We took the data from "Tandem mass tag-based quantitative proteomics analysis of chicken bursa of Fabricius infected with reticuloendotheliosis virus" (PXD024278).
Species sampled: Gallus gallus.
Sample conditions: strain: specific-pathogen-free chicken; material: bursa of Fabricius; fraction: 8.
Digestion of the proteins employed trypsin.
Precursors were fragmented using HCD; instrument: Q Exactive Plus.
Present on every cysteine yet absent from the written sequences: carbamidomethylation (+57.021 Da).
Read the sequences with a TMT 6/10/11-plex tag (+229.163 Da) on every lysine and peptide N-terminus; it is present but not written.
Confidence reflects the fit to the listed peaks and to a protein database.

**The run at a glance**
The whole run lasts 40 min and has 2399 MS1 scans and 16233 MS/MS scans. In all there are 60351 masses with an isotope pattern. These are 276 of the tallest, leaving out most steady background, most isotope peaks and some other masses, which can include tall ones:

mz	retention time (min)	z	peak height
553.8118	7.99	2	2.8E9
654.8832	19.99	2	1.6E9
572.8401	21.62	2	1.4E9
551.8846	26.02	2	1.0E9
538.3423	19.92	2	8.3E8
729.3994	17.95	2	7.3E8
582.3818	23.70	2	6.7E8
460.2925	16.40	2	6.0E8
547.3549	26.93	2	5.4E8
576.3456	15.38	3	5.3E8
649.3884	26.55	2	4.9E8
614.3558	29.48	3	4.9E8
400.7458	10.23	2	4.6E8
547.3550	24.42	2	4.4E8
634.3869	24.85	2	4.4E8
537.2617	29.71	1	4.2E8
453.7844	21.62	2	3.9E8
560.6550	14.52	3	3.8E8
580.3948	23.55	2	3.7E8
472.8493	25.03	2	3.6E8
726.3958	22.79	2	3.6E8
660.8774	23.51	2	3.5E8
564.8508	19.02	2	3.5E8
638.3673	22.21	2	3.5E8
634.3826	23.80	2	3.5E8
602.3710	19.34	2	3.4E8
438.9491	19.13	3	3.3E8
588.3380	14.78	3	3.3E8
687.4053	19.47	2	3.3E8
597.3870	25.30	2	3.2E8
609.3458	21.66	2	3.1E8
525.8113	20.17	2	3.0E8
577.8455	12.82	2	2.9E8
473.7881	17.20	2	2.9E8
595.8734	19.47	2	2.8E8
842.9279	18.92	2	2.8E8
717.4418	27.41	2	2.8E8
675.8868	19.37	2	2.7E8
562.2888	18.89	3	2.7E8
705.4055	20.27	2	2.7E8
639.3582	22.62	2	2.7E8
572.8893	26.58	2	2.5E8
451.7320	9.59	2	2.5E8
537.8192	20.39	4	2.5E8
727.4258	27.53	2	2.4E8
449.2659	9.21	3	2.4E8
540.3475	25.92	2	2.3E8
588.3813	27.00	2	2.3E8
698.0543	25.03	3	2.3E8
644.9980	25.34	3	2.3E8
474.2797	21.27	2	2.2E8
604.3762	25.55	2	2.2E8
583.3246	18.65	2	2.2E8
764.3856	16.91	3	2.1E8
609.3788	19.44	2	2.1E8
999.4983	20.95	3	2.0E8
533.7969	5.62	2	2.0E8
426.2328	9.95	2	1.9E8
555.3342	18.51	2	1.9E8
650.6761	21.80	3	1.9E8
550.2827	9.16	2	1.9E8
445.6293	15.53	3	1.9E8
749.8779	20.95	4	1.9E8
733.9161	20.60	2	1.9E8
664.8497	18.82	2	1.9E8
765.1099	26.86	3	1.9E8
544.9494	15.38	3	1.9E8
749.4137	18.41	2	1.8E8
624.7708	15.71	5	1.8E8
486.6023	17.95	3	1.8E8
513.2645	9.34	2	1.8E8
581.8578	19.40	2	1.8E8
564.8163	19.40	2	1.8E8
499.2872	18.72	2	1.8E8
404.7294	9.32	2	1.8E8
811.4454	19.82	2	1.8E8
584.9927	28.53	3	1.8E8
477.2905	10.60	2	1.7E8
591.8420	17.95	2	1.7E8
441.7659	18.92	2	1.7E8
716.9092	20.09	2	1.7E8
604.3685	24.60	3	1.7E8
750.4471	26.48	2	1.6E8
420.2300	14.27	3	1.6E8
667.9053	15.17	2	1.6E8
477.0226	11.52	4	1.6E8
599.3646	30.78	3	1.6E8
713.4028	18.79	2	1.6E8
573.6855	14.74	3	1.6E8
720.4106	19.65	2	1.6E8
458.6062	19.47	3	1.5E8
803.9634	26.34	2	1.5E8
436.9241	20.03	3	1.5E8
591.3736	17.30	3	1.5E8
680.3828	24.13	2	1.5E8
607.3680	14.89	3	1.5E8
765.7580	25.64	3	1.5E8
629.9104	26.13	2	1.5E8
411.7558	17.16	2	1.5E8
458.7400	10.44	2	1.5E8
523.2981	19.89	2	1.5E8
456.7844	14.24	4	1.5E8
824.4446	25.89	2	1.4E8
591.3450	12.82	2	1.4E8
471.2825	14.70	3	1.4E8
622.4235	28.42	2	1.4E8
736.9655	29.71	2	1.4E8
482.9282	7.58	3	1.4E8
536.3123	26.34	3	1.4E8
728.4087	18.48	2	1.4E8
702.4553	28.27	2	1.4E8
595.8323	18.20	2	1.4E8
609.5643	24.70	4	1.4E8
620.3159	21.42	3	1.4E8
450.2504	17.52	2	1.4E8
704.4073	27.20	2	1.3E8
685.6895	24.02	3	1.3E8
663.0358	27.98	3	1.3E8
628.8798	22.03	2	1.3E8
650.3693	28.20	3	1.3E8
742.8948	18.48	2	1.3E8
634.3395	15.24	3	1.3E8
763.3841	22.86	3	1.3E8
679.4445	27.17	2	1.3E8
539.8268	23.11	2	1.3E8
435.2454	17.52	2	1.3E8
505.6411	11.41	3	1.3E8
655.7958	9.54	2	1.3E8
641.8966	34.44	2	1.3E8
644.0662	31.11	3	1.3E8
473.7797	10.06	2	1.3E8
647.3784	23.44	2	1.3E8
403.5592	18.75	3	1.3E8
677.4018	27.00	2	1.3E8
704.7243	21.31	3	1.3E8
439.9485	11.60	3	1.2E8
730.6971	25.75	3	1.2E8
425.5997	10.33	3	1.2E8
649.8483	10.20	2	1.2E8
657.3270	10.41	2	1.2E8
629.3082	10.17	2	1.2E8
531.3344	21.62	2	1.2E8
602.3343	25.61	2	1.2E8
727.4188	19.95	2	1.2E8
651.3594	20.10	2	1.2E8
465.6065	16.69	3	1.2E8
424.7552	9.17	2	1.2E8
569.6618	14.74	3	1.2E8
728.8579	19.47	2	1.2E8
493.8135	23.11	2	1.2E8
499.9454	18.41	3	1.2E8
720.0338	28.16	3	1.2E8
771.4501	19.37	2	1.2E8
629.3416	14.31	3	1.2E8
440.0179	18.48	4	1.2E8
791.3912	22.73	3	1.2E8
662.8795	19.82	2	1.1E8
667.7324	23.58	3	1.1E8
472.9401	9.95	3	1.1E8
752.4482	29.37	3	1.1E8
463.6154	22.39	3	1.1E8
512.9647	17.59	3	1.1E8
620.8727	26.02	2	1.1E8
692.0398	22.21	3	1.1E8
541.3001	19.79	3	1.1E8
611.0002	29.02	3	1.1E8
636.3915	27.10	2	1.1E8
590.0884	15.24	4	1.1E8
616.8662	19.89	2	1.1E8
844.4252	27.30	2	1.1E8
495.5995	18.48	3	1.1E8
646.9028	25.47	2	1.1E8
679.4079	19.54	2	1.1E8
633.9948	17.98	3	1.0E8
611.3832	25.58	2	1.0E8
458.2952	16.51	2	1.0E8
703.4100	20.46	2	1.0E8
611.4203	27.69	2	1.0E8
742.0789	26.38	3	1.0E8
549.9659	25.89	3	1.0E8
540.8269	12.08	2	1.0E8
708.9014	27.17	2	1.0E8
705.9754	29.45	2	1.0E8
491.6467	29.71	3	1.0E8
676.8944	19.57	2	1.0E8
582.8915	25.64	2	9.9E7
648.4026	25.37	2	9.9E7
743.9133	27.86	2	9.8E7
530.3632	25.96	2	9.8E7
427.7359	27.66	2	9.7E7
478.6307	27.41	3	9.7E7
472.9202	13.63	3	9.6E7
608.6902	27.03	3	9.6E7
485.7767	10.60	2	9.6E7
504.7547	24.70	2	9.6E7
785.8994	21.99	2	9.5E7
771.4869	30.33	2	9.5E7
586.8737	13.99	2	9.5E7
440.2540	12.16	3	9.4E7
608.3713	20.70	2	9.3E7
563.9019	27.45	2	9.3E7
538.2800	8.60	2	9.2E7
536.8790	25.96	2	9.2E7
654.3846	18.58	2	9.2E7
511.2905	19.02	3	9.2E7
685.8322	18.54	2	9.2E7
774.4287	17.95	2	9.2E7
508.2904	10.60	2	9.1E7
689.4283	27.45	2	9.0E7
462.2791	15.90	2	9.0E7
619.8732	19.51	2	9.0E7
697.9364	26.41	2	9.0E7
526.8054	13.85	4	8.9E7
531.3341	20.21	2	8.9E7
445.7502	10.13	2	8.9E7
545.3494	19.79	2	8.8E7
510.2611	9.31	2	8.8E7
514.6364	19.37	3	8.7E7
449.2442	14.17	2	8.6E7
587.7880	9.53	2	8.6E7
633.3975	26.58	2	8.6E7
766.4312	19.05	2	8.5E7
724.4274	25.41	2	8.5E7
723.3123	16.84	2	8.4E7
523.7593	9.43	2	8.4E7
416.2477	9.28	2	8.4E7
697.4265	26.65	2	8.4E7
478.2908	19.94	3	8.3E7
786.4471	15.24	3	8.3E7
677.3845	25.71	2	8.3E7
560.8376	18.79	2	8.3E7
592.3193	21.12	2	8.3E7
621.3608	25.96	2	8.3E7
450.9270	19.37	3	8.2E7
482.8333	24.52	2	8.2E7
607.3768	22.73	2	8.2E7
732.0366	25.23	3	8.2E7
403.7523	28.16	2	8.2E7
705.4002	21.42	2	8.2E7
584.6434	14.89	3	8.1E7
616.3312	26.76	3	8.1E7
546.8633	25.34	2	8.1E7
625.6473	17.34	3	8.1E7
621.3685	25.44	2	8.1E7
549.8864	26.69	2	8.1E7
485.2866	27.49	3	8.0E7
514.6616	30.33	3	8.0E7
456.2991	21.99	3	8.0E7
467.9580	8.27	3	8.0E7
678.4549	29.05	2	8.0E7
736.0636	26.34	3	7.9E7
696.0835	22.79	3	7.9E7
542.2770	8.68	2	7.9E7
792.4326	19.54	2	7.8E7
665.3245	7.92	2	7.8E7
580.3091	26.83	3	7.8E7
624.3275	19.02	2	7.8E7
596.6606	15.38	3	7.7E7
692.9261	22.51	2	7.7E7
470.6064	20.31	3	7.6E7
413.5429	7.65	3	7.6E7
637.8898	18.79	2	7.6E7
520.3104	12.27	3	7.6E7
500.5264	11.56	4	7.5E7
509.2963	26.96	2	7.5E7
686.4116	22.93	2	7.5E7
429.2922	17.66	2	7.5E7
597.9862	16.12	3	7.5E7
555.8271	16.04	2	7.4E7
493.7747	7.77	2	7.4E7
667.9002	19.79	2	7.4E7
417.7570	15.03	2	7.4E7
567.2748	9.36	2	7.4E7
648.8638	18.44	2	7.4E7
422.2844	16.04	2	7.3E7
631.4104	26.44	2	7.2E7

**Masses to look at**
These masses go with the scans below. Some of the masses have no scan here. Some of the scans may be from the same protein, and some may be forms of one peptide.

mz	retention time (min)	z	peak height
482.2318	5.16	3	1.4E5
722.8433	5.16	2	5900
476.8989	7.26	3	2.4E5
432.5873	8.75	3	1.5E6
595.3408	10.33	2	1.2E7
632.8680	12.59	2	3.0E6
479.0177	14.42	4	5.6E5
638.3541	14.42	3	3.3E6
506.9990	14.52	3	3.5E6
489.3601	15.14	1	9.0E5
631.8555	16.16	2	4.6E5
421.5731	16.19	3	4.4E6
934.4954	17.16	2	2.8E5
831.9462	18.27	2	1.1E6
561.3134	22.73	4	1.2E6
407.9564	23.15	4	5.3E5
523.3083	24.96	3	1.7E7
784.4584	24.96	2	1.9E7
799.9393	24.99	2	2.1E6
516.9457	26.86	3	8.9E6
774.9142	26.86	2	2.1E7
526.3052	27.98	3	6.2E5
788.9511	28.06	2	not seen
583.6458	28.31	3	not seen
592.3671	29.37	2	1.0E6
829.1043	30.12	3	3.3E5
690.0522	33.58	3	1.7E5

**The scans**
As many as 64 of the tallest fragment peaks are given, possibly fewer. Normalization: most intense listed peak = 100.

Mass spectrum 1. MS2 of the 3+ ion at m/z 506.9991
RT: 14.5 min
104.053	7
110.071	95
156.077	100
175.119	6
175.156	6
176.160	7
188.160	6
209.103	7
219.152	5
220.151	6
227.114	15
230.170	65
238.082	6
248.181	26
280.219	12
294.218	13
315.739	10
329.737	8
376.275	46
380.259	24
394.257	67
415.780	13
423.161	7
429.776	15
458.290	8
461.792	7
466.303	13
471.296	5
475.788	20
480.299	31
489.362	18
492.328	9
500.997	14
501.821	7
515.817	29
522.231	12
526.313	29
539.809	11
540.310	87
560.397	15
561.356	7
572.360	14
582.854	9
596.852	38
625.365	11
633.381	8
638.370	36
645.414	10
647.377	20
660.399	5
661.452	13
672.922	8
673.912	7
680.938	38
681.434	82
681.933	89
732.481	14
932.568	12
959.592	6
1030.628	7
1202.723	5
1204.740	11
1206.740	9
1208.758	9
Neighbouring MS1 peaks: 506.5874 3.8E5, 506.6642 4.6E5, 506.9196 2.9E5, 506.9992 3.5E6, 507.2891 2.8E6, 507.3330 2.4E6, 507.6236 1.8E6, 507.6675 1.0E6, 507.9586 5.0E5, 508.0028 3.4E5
Matched peaks:
  376.275 y1
  489.362 y2
  560.397 y3
  732.481 y5
  932.568 y7
  294.218 b1^2+
  329.737 b2^2+
  394.257 b3^2+
  429.776 b4^2+
  959.592 b5
  480.299 b5^2+
  1030.628 b6
  515.817 b6^2+
  572.360 b7^2+
  471.296 b5-H2O^2+
  500.997 p-H2O^3+
  230.170 intact tag
Assignment: KAEATALK
Confidence in the match: very strong, 99%

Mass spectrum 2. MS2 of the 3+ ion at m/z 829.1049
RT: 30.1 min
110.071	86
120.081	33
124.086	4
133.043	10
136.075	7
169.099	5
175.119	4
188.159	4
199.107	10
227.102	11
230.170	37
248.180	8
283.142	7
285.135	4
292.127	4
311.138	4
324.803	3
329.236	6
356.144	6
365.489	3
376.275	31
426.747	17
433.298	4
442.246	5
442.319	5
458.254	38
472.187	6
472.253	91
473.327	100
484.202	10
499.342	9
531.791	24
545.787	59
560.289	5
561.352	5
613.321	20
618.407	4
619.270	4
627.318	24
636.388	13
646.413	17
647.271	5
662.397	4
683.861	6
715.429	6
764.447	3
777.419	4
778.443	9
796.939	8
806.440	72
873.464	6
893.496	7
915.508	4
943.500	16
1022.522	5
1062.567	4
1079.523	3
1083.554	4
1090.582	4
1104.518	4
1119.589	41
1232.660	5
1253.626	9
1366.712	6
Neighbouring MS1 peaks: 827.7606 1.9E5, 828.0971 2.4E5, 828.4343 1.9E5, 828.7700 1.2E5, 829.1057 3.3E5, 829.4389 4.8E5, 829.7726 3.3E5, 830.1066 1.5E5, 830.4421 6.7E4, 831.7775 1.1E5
Matched peaks:
  376.275 y1
  473.327 y2
  636.388 y3
  764.447 y4
  893.496 y5
  1022.522 y6
  1119.589 y7
  560.289 y7^2+
  1232.660 y8
  329.236 b1
  442.319 b2
  499.342 b3
  646.413 b4
  806.440 b5
  943.500 b6
  472.253 b6^2+
  545.787 b7^2+
  1253.626 b8
  627.318 b8^2+
  1366.712 b9
  683.861 b9^2+
  778.443 a5
  915.508 a6
  199.107 internal-PE-CO
  227.102 internal-PE
  283.142 internal-FY-CO
  285.135 internal-HF
  292.127 internal-QY
  311.138 internal-FY
  356.144 internal-PEE
  484.202 internal-PEEQ
  110.071 H immonium
  120.081 F immonium
  133.043 C(cam) immonium
  136.075 Y immonium
  230.170 intact tag
Assignment: VLGFCHFYLPEEQYPK
Confidence in the match: very strong, 99%

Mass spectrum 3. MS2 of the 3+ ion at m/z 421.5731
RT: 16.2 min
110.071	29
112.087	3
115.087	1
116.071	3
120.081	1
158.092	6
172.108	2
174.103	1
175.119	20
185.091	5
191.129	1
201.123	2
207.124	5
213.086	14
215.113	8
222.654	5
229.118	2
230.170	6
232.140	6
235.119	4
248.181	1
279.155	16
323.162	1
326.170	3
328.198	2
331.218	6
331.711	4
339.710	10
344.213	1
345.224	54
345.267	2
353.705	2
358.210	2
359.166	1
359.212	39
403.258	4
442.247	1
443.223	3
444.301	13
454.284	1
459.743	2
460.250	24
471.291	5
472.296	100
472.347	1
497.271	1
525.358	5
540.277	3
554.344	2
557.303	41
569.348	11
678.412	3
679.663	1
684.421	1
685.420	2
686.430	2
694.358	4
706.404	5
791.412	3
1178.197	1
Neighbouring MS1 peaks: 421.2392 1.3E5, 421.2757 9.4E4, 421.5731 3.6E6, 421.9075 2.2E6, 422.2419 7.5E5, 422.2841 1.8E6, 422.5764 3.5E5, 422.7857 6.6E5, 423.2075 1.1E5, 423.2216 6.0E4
Matched peaks:
  175.119 y1
  232.140 y2
  345.224 y3
  460.250 y4
  557.303 y5
  279.155 y5^2+
  694.358 y6
  791.412 y7
  359.212 b1
  472.296 b2
  569.348 b3
  706.404 b4
  353.705 b4^2+
  459.743 b6^2+
  158.092 y1-NH3
  215.113 y2-NH3
  328.198 y3-NH3
  443.223 y4-NH3
  540.277 y5-NH3
  454.284 b2-H2O
  331.218 a1
  444.301 a2
  678.412 a4
  185.091 internal-PD-CO
  201.123 internal-DI-CO
  207.124 internal-PH-CO
  213.086 internal-PD
  229.118 internal-DI
  235.119 internal-PH
  326.170 internal-PDI
  110.071 H immonium
  112.087 R-NH3 immonium
  230.170 intact tag
Assignment: EIPHPDIGR
Confidence in the match: very strong, 99%

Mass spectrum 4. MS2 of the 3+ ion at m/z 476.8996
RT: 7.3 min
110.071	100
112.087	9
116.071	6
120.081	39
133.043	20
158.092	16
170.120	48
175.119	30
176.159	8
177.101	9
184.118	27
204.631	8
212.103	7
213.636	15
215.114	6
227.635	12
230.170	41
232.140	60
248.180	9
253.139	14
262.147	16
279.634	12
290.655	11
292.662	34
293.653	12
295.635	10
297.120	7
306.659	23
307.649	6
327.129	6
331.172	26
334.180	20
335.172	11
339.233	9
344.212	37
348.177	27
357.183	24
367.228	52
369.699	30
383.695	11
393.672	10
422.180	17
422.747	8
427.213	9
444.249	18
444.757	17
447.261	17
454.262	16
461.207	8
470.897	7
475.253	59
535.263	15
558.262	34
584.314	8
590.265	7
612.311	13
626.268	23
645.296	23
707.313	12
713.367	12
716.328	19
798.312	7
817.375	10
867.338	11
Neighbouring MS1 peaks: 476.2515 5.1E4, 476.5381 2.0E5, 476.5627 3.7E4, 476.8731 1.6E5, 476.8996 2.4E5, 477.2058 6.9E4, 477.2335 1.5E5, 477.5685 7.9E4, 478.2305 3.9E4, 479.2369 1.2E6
Matched peaks:
  175.119 y1
  232.140 y2
  461.207 y4
  558.262 y5
  279.634 y5^2+
  645.296 y6
  716.328 y7
  817.375 y8
  344.212 b1
  475.253 b2
  612.311 b3
  306.659 b3^2+
  357.183 b4^2+
  158.092 y1-NH3
  215.114 y2-NH3
  348.177 b4-H2O^2+
  383.695 b5-H2O^2+
  427.213 b6-H2O^2+
  447.261 a2
  584.314 a3
  470.897 p-H2O^3+
  212.103 internal-PN
  327.129 internal-PND
  110.071 H immonium
  112.087 R-NH3 immonium
  230.170 intact tag
Assignment: NMHTASPNDGR
Confidence in the match: very strong, 99%

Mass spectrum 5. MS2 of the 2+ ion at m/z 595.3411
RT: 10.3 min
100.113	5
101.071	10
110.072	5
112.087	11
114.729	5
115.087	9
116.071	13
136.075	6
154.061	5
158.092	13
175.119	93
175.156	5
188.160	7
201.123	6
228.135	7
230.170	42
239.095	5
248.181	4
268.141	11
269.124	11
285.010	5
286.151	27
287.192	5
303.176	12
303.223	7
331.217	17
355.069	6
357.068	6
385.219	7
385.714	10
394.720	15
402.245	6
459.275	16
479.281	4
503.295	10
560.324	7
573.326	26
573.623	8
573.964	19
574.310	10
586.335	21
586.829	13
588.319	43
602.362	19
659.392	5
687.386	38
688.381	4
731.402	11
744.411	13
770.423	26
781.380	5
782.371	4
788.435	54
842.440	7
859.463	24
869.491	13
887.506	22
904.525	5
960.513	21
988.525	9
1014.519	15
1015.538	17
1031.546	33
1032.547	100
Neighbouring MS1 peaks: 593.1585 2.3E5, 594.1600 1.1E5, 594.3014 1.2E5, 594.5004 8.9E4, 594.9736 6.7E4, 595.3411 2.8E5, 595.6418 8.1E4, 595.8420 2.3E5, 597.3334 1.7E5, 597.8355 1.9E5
Matched peaks:
  175.119 y1
  303.176 y2
  402.245 y3
  503.295 y4
  602.362 y5
  731.402 y6
  859.463 y7
  331.217 b1
  459.275 b2
  588.319 b3
  687.386 b4
  788.435 b5
  887.506 b6
  158.092 y1-NH3
  286.151 y2-NH3
  385.219 y3-NH3
  842.440 y7-NH3
  770.423 b5-H2O
  869.491 b6-H2O
  303.223 a1
  560.324 a3
  659.392 a4
  586.335 p-H2O^2+
  586.829 p-NH3^2+
  201.123 internal-VT
  228.135 internal-VQ
  101.071 Q immonium
  112.087 R-NH3 immonium
  230.170 intact tag
Assignment: TQEVTVQR
Confidence in the match: very strong, 99%

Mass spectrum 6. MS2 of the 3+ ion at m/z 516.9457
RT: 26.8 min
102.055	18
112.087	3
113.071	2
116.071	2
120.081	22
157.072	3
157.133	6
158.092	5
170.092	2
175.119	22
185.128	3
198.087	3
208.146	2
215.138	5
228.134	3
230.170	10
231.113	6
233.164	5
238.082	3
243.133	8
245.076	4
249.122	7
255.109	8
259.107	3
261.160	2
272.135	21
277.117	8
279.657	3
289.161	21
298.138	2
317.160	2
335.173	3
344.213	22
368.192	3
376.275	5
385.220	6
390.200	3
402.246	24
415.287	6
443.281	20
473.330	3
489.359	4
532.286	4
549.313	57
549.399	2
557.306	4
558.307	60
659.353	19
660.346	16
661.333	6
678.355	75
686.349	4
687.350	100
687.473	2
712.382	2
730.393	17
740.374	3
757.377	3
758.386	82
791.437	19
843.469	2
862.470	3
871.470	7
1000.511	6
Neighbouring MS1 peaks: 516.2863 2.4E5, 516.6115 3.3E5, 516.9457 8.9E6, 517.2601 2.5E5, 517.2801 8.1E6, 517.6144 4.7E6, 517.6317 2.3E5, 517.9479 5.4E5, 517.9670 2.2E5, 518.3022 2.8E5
Matched peaks:
  175.119 y1
  289.161 y2
  402.246 y3
  549.313 y4
  678.355 y5
  791.437 y6
  862.470 y7
  344.213 b1
  443.281 b2
  558.307 b3
  687.350 b4
  758.386 b5
  871.470 b6
  1000.511 b7
  158.092 y1-NH3
  272.135 y2-NH3
  385.220 y3-NH3
  532.286 y4-NH3
  660.346 y5-H2O
  661.333 y5-NH3
  740.374 b5-H2O
  415.287 a2
  659.353 a4
  730.393 a5
  157.133 internal-AI-CO
  185.128 internal-AI
  215.138 internal-IE-CO
  228.134 internal-IN
  233.164 internal-FI-CO
  243.133 internal-IE
  245.076 internal-DE
  249.122 internal-EF-CO
  259.107 internal-EF-H2O
  261.160 internal-FI
  277.117 internal-EF
  390.200 internal-IEF
  102.055 E immonium
  112.087 R-NH3 immonium
  120.081 F immonium
  230.170 intact tag
Assignment: NVDEAIEFINR
Confidence in the match: very strong, 99%

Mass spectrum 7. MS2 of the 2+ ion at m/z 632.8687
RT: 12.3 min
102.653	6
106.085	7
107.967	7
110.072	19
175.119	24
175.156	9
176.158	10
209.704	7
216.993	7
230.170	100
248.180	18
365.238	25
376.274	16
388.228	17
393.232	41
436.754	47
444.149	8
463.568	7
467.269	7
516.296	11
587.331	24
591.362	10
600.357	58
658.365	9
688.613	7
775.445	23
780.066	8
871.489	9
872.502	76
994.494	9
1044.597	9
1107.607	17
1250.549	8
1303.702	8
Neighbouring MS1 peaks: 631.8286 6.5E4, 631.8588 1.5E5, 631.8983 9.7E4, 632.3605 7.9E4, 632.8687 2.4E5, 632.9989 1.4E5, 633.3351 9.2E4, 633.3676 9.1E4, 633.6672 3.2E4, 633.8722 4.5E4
Matched peaks:
  376.274 y1
  591.362 y3
  775.445 y5
  388.228 y5^2+
  872.502 y6
  436.754 y6^2+
  393.232 b1
  587.331 b3
  365.238 a1
  230.170 intact tag
Assignment: YPPSSQK
Confidence in the match: weak, 60%
Next best: anything else (weak, 40%)

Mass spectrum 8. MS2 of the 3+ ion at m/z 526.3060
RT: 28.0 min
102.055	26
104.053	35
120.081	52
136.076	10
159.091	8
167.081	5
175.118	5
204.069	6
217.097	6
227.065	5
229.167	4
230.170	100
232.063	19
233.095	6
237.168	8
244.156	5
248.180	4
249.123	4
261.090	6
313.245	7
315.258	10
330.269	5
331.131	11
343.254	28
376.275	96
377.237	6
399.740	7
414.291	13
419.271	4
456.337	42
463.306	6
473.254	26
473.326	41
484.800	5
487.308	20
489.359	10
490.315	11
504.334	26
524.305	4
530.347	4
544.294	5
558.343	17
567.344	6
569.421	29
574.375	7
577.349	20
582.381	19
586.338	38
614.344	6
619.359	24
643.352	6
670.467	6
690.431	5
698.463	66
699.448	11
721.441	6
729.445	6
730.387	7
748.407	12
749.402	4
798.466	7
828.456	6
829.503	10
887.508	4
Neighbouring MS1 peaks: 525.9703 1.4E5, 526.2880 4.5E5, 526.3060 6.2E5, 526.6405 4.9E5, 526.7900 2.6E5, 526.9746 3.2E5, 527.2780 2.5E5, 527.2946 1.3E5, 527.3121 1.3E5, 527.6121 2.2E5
Matched peaks:
  376.275 y1
  504.334 y2
  619.359 y3
  748.407 y4
  343.254 b1
  456.337 b2
  569.421 b3
  698.463 b4
  829.503 b5
  487.308 y2-NH3
  244.156 y2-NH3^2+
  730.387 y4-H2O
  315.258 a1
  670.467 a4
  233.095 internal-EM-CO
  261.090 internal-EM
  102.055 E immonium
  104.053 M immonium
  230.170 intact tag
Assignment: ILIEMEDQK
Confidence in the match: very strong, 99%

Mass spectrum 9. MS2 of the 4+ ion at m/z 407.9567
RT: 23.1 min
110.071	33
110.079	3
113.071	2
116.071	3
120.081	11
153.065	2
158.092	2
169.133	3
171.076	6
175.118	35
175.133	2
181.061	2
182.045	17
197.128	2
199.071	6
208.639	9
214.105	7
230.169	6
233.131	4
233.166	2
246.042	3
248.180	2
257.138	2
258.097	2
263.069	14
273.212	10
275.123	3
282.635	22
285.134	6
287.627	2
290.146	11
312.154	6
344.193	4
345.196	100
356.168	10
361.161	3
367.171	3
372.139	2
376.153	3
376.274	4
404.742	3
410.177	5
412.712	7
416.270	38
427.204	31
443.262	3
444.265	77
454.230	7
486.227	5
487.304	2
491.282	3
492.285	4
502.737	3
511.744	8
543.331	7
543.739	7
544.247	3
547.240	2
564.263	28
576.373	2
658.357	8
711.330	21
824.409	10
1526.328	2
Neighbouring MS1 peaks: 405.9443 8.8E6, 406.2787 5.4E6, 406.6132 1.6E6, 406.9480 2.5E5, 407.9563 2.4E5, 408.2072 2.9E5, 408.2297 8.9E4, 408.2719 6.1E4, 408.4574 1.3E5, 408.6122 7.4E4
Matched peaks:
  175.118 y1
  290.146 y2
  427.204 y3
  214.105 y3^2+
  564.263 y4
  282.635 y4^2+
  711.330 y5
  356.168 y5^2+
  824.409 y6
  412.712 y6^2+
  486.227 y7^2+
  543.739 y8^2+
  345.196 b1
  444.265 b2
  543.331 b3
  658.357 b4
  158.092 y1-NH3
  410.177 y3-NH3
  547.240 y4-NH3
  454.230 y7-CH4SO^2+
  511.744 y8-CH4SO^2+
  416.270 a2
  257.138 internal-FH-CO
  263.069 internal-DM[+15.9949]
  275.123 internal-HH
  285.134 internal-FH
  376.153 internal-DM[+15.9949]L
  110.071 H immonium
  120.081 F immonium
  230.169 intact tag
Assignment: DVVDM[+15.9949]LFHHDR
Confidence in the match: very strong, 99%

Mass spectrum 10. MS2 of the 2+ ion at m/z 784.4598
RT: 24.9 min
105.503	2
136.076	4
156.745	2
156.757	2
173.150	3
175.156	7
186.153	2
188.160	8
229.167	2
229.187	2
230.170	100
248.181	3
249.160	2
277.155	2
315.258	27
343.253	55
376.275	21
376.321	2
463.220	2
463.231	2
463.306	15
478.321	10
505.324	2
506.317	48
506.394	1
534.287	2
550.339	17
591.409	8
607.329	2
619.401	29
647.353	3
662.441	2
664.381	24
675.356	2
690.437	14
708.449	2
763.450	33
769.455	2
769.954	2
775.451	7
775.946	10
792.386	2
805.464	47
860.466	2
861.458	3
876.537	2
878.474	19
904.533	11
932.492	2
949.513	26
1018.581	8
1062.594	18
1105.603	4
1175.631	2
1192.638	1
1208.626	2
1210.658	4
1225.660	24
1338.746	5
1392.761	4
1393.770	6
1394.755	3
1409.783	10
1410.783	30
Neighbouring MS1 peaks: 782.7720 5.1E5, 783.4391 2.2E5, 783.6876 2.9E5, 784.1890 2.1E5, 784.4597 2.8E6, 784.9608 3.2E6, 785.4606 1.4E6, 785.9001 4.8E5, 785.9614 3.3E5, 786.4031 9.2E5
Matched peaks:
  376.275 y1
  463.306 y2
  550.339 y3
  664.381 y4
  763.450 y5
  878.474 y6
  949.513 y7
  1062.594 y8
  1225.660 y9
  343.253 b1
  506.317 b2
  619.401 b3
  690.437 b4
  805.464 b5
  904.533 b6
  1018.581 b7
  1105.603 b8
  1192.638 b9
  647.353 y4-NH3
  860.466 y6-H2O
  932.492 y7-NH3
  1208.626 y9-NH3
  315.258 a1
  478.321 a2
  591.409 a3
  662.441 a4
  876.537 a6
  775.451 p-H2O^2+
  775.946 p-NH3^2+
  249.160 internal-YL-CO
  277.155 internal-YL
  463.220 internal-YLAD
  136.076 Y immonium
  230.170 intact tag
Assignment: LYLADVNSSK
Confidence in the match: very strong, 99%

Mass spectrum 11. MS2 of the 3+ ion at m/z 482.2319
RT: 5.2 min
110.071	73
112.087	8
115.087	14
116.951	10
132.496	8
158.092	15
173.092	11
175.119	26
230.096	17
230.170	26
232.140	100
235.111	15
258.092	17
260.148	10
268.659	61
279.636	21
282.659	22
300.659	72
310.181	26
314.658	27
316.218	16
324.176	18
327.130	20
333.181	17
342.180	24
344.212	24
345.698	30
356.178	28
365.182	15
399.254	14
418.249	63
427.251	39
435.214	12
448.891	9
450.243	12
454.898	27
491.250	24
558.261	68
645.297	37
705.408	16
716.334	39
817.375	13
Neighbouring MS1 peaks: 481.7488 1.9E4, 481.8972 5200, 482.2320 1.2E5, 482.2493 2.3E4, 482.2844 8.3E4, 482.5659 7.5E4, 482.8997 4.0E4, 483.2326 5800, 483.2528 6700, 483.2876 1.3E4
Compared with scan 4, the neutral mass is about 16.00 Da heavier. Recurring here: scan 4's b1, y1, y2, y5, y5^2+, y6, y7 and y8. Shifted by that mass, divided by the ion's charge: scan 4's b2 to 491.250, b3^2+ to 314.658, b4^2+ to 365.182.
Matched peaks:
  175.119 y1
  232.140 y2
  558.261 y5
  279.636 y5^2+
  645.297 y6
  716.334 y7
  817.375 y8
  344.212 b1
  491.250 b2
  314.658 b3^2+
  365.182 b4^2+
  158.092 y1-NH3
  427.251 b2-CH4SO
  356.178 b4-H2O^2+
  435.214 b6-H2O^2+
  316.218 a1
  173.092 internal-TA
  327.130 internal-PND
  110.071 H immonium
  112.087 R-NH3 immonium
  230.170 intact tag
Assignment: NM[+15.9949]HTASPNDGR
Confidence in the match: very strong, 99%

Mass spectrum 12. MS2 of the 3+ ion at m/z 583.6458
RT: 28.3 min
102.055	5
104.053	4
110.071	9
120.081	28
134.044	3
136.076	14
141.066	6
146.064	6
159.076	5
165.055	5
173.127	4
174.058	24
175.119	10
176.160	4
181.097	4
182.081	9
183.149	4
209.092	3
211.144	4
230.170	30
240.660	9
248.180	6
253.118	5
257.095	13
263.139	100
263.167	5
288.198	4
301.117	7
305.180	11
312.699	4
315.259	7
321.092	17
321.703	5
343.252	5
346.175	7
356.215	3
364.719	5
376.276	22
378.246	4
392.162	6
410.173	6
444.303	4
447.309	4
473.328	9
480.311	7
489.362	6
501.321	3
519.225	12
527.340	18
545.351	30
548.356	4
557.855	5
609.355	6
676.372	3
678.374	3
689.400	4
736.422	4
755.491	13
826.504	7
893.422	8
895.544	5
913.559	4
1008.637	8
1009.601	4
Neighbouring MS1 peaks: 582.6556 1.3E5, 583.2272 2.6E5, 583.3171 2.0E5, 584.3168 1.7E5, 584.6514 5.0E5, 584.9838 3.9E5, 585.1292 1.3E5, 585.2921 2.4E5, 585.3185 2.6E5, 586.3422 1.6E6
Matched peaks:
  175.119 y1
  288.198 y2
  548.356 y4
  893.422 y7
  343.252 b1
  480.311 b2
  240.660 b2^2+
  609.355 b3
  305.180 b3^2+
  315.259 a1
  102.055 E immonium
  110.071 H immonium
  120.081 F immonium
  230.170 intact tag
Assignment: LHEFVDDDLFIR picked at isotope +1
Confidence in the match: weak, 55%
Next best: anything else (weak, 45%)

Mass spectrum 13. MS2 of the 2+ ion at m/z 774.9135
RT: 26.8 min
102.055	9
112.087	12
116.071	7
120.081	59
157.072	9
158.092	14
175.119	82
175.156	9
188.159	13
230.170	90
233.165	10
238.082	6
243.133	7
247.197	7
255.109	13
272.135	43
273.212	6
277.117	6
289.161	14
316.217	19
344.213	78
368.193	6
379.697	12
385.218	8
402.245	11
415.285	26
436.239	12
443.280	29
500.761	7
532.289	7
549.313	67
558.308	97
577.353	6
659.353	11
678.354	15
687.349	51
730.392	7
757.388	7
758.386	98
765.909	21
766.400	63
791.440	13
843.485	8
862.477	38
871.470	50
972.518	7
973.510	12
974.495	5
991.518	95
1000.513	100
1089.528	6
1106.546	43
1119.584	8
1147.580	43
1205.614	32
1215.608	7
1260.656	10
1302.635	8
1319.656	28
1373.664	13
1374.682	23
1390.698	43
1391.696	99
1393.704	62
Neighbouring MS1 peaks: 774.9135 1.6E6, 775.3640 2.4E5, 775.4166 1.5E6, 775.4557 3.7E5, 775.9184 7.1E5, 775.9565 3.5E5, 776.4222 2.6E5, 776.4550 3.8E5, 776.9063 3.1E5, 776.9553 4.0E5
Same neutral mass as scan 6, at another charge and at about the same time. The peaks in common include that scan's b7, y1, y2, y3, y4, y5, y6 and y7.
Matched peaks:
  175.119 y1
  289.161 y2
  402.245 y3
  549.313 y4
  678.354 y5
  791.440 y6
  862.477 y7
  991.518 y8
  1106.546 y9
  1205.614 y10
  344.213 b1
  443.280 b2
  558.308 b3
  687.349 b4
  758.386 b5
  871.470 b6
  1000.513 b7
  1147.580 b8
  1260.656 b9
  158.092 y1-NH3
  272.135 y2-NH3
  385.218 y3-NH3
  532.289 y4-NH3
  973.510 y8-H2O
  974.495 y8-NH3
  1089.528 y9-NH3
  316.217 a1
  415.285 a2
  659.353 a4
  730.392 a5
  972.518 a7
  1119.584 a8
  765.909 p-H2O^2+
  766.400 p-NH3^2+
  243.133 internal-IE
  277.117 internal-EF
  102.055 E immonium
  112.087 R-NH3 immonium
  120.081 F immonium
  230.170 intact tag
Assignment: NVDEAIEFINR
Confidence in the match: very strong, 99%

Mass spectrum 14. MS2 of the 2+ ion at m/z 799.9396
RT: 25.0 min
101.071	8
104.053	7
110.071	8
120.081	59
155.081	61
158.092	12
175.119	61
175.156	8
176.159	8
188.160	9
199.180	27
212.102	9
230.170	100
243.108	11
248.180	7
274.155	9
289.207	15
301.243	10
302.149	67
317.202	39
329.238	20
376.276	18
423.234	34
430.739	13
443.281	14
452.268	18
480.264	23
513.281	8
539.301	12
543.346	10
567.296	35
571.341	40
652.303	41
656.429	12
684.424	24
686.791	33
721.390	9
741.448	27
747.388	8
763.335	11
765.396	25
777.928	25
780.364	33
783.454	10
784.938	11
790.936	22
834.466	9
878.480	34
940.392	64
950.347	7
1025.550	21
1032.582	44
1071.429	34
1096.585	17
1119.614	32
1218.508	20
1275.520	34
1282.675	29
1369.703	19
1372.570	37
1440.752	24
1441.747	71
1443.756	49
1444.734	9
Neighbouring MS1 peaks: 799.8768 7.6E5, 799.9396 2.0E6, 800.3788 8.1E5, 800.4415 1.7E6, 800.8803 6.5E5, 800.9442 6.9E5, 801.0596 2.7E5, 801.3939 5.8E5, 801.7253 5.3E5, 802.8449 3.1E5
Matched peaks:
  175.119 y1
  1032.582 y9
  1119.614 y10
  1282.675 y11
  317.202 b1
  480.264 b2
  567.296 b3
  765.396 b5
  878.480 b6
  1025.550 b7
  1096.585 b8
  158.092 y1-NH3
  747.388 b5-H2O
  289.207 a1
  452.268 a2
  539.301 a3
  790.936 p-H2O^2+
  101.071 Q immonium
  120.081 F immonium
  230.170 intact tag
Assignment: SYSPTLFAQTVR
Confidence in the match: very strong, 99%

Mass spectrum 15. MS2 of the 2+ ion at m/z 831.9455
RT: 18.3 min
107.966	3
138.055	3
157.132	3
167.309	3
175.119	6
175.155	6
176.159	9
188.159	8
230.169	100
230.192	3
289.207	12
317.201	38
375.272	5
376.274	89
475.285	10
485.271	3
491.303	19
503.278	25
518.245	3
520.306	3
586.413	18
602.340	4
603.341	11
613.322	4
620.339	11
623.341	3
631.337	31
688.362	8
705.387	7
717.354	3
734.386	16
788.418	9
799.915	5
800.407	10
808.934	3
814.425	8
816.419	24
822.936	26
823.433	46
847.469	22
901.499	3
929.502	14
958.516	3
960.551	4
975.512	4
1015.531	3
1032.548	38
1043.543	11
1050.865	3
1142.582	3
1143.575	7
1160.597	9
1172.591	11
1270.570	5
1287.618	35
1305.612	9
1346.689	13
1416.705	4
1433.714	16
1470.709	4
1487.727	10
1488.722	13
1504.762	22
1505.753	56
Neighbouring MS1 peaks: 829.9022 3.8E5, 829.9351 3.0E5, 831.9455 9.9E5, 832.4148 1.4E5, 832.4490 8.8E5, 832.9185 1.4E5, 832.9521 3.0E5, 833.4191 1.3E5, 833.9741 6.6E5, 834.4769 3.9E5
Matched peaks:
  376.274 y1
  491.303 y2
  620.339 y3
  734.386 y4
  847.469 y5
  975.512 y6
  1032.548 y7
  1160.597 y8
  1346.689 y9
  317.201 b1
  503.278 b2
  631.337 b3
  688.362 b4
  816.419 b5
  929.502 b6
  1043.543 b7
  1172.591 b8
  1287.618 b9
  602.340 y3-H2O
  717.354 y4-NH3
  1015.531 y7-NH3
  1142.582 y8-H2O
  1143.575 y8-NH3
  485.271 b2-H2O
  613.322 b3-H2O
  1270.570 b9-NH3
  289.207 a1
  475.285 a2
  603.341 a3
  788.418 a5
  822.936 p-H2O^2+
  823.433 p-NH3^2+
  230.169 intact tag
Assignment: SWQGQLNEDK
Confidence in the match: very strong, 99%

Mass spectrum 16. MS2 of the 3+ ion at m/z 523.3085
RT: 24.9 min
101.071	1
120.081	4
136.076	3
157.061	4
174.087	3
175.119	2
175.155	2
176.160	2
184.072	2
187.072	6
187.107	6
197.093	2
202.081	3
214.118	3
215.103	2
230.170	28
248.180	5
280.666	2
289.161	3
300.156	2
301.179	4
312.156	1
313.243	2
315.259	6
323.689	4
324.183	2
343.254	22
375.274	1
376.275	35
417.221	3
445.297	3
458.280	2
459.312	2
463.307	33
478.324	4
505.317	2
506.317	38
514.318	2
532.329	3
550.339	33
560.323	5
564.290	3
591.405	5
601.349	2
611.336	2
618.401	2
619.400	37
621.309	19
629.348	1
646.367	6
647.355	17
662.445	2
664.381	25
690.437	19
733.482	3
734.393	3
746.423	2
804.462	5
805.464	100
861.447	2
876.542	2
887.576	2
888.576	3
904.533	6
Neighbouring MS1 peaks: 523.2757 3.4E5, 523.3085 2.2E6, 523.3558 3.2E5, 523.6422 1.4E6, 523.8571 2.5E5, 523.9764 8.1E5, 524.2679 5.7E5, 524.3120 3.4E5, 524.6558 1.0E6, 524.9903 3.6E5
Same neutral mass as scan 10, at another charge and at about the same time. The peaks in common include that scan's b3, b4, b5, b6, y1, y2, y3 and y4.
Matched peaks:
  376.275 y1
  463.307 y2
  550.339 y3
  664.381 y4
  343.254 b1
  506.317 b2
  619.400 b3
  690.437 b4
  805.464 b5
  904.533 b6
  445.297 y2-H2O
  532.329 y3-H2O
  646.367 y4-H2O
  647.355 y4-NH3
  323.689 y4-H2O^2+
  324.183 y4-NH3^2+
  746.423 y5-NH3
  861.447 y6-NH3
  315.259 a1
  478.324 a2
  591.405 a3
  662.445 a4
  876.542 a6
  174.087 internal-NS-CO
  184.072 internal-NS-H2O
  187.072 internal-AD
  187.107 internal-DV-CO
  202.081 internal-NS
  214.118 internal-VN
  215.103 internal-DV
  300.156 internal-LAD
  136.076 Y immonium
  230.170 intact tag
Assignment: LYLADVNSSK
Confidence in the match: very strong, 99%

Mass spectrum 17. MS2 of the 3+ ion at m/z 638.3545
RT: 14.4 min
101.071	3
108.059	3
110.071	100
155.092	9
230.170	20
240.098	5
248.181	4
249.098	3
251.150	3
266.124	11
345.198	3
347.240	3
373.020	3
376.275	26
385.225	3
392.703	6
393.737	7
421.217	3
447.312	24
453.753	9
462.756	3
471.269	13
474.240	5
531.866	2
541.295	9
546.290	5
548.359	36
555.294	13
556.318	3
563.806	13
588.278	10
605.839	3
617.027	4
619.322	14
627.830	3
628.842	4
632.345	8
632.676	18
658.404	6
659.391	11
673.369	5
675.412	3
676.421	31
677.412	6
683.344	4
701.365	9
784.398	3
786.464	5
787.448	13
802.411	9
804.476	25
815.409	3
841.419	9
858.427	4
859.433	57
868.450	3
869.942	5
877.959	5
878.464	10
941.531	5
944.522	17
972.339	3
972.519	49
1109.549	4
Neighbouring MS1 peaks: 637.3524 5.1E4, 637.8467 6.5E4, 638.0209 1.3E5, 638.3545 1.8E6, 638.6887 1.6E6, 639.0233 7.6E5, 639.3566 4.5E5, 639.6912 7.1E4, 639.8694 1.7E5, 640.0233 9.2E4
Matched peaks:
  376.275 y1
  447.312 y2
  548.359 y3
  676.421 y4
  804.476 y5
  941.531 y6
  471.269 y6^2+
  556.318 y8^2+
  345.198 b1
  474.240 b2
  588.278 b3
  701.365 b4
  802.411 b5
  859.433 b6
  972.519 b7
  555.294 b8^2+
  619.322 b9^2+
  683.344 b10^2+
  658.404 y4-H2O
  659.391 y4-NH3
  786.464 y5-H2O
  787.448 y5-NH3
  393.737 y5-H2O^2+
  462.756 y6-NH3^2+
  784.398 b5-H2O
  841.419 b6-H2O
  546.290 b8-H2O^2+
  673.369 a4
  944.522 a7
  632.345 p-H2O^3+
  632.676 p-NH3^3+
  251.150 internal-LH
  266.124 internal-HQ
  101.071 Q immonium
  110.071 H immonium
  230.170 intact tag
Assignment: DENLTGLHQQTAK
Confidence in the match: very strong, 99%

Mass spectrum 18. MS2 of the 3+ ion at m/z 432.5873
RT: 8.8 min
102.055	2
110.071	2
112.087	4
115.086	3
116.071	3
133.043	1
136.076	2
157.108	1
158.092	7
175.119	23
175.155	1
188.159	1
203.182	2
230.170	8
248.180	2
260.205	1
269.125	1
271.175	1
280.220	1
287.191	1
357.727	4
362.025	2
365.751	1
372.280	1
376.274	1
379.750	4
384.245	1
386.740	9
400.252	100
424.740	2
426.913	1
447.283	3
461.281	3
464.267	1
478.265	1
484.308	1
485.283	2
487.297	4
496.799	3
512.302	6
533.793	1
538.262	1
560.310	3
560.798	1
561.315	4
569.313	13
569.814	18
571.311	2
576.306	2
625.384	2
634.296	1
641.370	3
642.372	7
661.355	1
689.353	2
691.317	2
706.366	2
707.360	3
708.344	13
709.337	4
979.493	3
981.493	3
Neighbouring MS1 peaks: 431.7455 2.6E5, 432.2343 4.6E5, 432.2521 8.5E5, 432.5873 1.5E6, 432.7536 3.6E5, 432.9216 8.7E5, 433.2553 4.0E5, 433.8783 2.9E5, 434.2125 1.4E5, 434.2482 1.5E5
Matched peaks:
  175.119 y1
  538.262 y4
  709.337 y6
  379.750 b3^2+
  461.281 b4^2+
  496.799 b5^2+
  561.315 b6^2+
  157.108 y1-H2O
  158.092 y1-NH3
  634.296 y5-H2O
  691.317 y6-H2O
  426.913 p-NH3^3+
  102.055 E immonium
  112.087 R-NH3 immonium
  136.076 Y immonium
  230.170 intact tag
Assignment: KGNYAER
Confidence in the match: strong, 95%

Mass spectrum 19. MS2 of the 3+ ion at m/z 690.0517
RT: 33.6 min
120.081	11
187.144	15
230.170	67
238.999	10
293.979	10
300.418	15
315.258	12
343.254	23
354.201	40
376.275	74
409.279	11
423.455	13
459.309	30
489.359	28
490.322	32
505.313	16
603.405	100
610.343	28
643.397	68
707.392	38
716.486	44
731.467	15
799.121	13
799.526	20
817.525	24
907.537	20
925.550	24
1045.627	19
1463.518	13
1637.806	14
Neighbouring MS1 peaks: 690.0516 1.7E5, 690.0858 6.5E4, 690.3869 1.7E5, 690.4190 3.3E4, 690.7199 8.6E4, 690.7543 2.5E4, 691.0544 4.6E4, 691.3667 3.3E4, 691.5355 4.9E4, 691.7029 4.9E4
Matched peaks:
  376.275 y1
  610.343 y3
  707.392 y4
  354.201 y4^2+
  343.254 b1
  490.322 b2
  603.405 b3
  716.486 b4
  459.309 y2-CH4SO
  643.397 y4-CH4SO
  799.526 b5-H2O
  315.258 a1
  120.081 F immonium
  230.170 intact tag
Assignment: IFLITLDNSDPSM[+15.9949]K
Confidence in the match: very strong, 99%

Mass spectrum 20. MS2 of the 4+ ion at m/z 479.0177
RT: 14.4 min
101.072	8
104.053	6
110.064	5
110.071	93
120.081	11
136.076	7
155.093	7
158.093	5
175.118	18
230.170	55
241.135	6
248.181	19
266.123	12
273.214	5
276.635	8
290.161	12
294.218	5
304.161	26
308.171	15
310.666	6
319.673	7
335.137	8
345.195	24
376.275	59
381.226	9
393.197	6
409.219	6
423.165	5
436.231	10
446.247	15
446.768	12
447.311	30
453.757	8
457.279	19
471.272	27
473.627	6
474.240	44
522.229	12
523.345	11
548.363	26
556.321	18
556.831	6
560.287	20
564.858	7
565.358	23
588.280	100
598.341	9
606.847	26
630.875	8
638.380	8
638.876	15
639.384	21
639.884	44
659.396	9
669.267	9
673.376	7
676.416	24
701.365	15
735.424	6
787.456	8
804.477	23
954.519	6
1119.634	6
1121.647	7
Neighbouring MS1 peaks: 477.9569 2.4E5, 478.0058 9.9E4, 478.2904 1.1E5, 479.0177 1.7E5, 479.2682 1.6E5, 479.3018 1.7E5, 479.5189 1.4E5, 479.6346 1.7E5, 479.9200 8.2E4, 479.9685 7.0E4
Same neutral mass as scan 17, at another charge and at about the same time. Recurring here: scan 17's b4, y1, y2, y3, y4, y5, y6^2+ and y8^2+.
Matched peaks:
  376.275 y1
  447.311 y2
  548.363 y3
  676.416 y4
  804.477 y5
  471.272 y6^2+
  556.321 y8^2+
  606.847 y9^2+
  345.195 b1
  474.240 b2
  588.280 b3
  701.365 b4
  659.396 y4-NH3
  787.456 y5-NH3
  598.341 y9-NH3^2+
  446.247 a2
  560.287 a3
  266.123 internal-HQ
  308.171 internal-GLH
  409.219 internal-TGLH
  436.231 internal-GLHQ
  101.072 Q immonium
  110.071 H immonium
  230.170 intact tag
Assignment: DENLTGLHQQTAK
Confidence in the match: very strong, 99%

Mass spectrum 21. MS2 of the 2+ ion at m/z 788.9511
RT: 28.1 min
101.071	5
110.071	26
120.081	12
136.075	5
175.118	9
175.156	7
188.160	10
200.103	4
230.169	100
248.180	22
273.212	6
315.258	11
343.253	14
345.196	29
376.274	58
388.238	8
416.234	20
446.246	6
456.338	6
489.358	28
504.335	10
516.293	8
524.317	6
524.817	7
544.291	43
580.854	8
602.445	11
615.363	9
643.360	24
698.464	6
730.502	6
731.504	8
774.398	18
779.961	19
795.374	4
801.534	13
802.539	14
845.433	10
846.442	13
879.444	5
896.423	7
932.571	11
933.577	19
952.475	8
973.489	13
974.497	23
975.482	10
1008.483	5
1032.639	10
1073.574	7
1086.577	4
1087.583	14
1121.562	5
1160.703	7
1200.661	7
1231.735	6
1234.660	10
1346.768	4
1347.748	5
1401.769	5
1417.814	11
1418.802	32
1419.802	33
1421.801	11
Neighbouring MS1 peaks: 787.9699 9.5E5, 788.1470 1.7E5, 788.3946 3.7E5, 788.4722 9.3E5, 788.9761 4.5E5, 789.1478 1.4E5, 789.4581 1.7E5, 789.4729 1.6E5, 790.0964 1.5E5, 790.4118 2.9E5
Same neutral mass as scan 8, in a different charge state and at about the same time. Recurring here: scan 8's b1, b2, b4, y1 and y2.
Matched peaks:
  376.274 y1
  504.335 y2
  879.444 y5
  1008.483 y6
  1121.562 y7
  1234.660 y8
  343.253 b1
  456.338 b2
  698.464 b4
  1073.574 b7
  315.258 a1
  779.961 p-H2O^2+
  101.071 Q immonium
  230.169 intact tag
Assignment: ILIEMEDQK
Confidence in the match: very strong, 98%
Probable second peptide in the scan: DAQVMAQILK/2 at m/z 787.97, with b2 416.234, y2 489.358, b3 544.291, y3 602.445, b4 643.360, y4 730.502, b5 774.398, y5 801.534, b6 845.433, b8 1086.577

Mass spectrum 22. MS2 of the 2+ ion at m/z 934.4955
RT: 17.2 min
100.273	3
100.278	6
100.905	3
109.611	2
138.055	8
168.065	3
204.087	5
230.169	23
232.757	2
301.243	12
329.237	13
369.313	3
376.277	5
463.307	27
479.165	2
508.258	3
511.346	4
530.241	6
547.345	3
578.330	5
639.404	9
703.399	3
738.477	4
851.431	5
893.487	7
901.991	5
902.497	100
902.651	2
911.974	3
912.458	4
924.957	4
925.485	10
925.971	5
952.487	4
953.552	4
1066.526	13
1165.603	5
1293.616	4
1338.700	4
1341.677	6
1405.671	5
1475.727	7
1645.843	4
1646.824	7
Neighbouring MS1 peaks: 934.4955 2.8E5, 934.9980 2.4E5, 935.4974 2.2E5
Matched peaks:
  376.277 y1
  463.307 y2
  578.330 y3
  851.431 y6
  952.487 y7
  1066.526 y8
  1165.603 y9
  329.237 b1
  703.399 b4
  1405.671 b11
  511.346 b3-CH4SO
  639.404 b4-CH4SO
  1341.677 b11-CH4SO
  301.243 a1
  547.345 a3
  902.497 p-CH4SO^2+
  925.485 p-H2O^2+
  925.971 p-NH3^2+
  230.169 intact tag
Assignment: VM[+15.9949]VQVNTSGEDSK
Confidence in the match: very strong, 99%

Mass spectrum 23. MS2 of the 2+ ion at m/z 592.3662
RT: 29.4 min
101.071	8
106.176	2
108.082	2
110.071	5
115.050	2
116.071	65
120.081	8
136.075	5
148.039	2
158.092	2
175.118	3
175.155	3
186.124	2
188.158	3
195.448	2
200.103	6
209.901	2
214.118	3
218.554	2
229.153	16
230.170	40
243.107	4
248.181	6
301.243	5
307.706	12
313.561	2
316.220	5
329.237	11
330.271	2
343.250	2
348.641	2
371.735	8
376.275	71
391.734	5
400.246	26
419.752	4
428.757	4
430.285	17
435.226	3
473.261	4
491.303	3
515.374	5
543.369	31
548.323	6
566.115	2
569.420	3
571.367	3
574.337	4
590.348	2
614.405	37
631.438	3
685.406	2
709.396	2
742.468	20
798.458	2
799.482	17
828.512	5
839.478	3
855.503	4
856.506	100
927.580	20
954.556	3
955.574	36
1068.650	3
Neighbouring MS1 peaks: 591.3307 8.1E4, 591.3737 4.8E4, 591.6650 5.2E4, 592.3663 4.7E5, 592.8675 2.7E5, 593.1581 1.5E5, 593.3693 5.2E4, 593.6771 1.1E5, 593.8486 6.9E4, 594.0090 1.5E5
Matched peaks:
  116.071 y1
  229.153 y2
  329.237 b1
  430.285 b2
  543.369 b3
  614.405 b4
  742.468 b5
  799.482 b6
  856.506 b7
  955.574 b8
  1068.650 b9
  839.478 b7-NH3
  301.243 a1
  515.374 a3
  828.512 a7
  927.580 a8
  115.050 internal-GG
  200.103 internal-AQ
  214.118 internal-GGV
  243.107 internal-QGG
  101.071 Q immonium
  230.170 intact tag
Assignment: VTIAQGGVLP
Confidence in the match: very strong, 99%

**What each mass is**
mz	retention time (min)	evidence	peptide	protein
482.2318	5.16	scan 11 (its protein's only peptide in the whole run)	NM[+15.9949]HTASPNDGR	RTKN2 (rests on one peptide)
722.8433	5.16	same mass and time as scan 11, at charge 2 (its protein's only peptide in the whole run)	NM[+15.9949]HTASPNDGR	RTKN2 (rests on one peptide)
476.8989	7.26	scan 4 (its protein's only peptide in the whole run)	NMHTASPNDGR	RTKN2 (rests on one peptide)
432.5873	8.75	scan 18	KGNYAER	Histone H2A-IV (P02263) (or a close relative)
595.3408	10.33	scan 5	TQEVTVQR	TRAF3IP3
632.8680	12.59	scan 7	YPPSSQK (uncertain)	ALDH3A2, if the peptide is right
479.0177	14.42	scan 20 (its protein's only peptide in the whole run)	DENLTGLHQQTAK	NOL7 (rests on one peptide)
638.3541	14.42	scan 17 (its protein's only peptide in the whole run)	DENLTGLHQQTAK	NOL7 (rests on one peptide)
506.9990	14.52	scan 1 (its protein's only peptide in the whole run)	KAEATALK	GOLIM4 (rests on one peptide)
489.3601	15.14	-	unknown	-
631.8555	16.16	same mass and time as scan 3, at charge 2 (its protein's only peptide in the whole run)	EIPHPDIGR	FBXO21 (rests on one peptide)
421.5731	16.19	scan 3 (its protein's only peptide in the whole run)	EIPHPDIGR	FBXO21 (rests on one peptide)
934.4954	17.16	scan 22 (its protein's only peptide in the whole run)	VM[+15.9949]VQVNTSGEDSK	PROSC (rests on one peptide)
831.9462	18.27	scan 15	SWQGQLNEDK	TRAF3IP3
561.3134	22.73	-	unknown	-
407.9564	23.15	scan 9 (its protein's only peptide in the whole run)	DVVDM[+15.9949]LFHHDR	Alpha-1,4 glucan phosphorylase (Q7ZZK3) (rests on one peptide)
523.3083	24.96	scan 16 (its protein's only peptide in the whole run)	LYLADVNSSK	VRK1 (rests on one peptide)
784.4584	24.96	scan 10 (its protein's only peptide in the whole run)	LYLADVNSSK	VRK1 (rests on one peptide)
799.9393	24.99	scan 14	SYSPTLFAQTVR	UBE4A
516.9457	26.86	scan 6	NVDEAIEFINR	ALDH3A2
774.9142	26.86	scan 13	NVDEAIEFINR	ALDH3A2
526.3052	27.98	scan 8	ILIEMEDQK	TRAF3IP3
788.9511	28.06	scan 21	ILIEMEDQK	TRAF3IP3
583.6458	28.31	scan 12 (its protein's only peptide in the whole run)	LHEFVDDDLFIR picked at isotope +1 (uncertain)	Alpha-1,4 glucan phosphorylase (Q7ZZK3), if the peptide is right (rests on one peptide)
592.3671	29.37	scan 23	VTIAQGGVLP	Histone H2A-IV (P02263) (or a close relative)
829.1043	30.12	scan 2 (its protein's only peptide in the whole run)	VLGFCHFYLPEEQYPK	ATP1A3 (rests on one peptide)
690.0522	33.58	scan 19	IFLITLDNSDPSM[+15.9949]K	UBE4A

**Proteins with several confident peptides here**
- Scans 5, 8, 15 and 21: 3 peptides of TRAF3 interacting protein 3 (TRAF3IP3, A0A8V1AFD1). These scans cover residues 183-192, 219-227 and 380-387 of its 555 residues.
- Scans 14 and 19: 2 peptides of Ubiquitin conjugation factor E4 A (UBE4A, A0A8V0ZZ44). These scans cover residues 92-105 and 952-963 of its 1084 residues.
- Scans 18 and 23: 2 peptides of Histone H2A-IV (P02263). These scans cover residues 37-43 and 101-110 of its 129 residues. Each could also come from a close relative.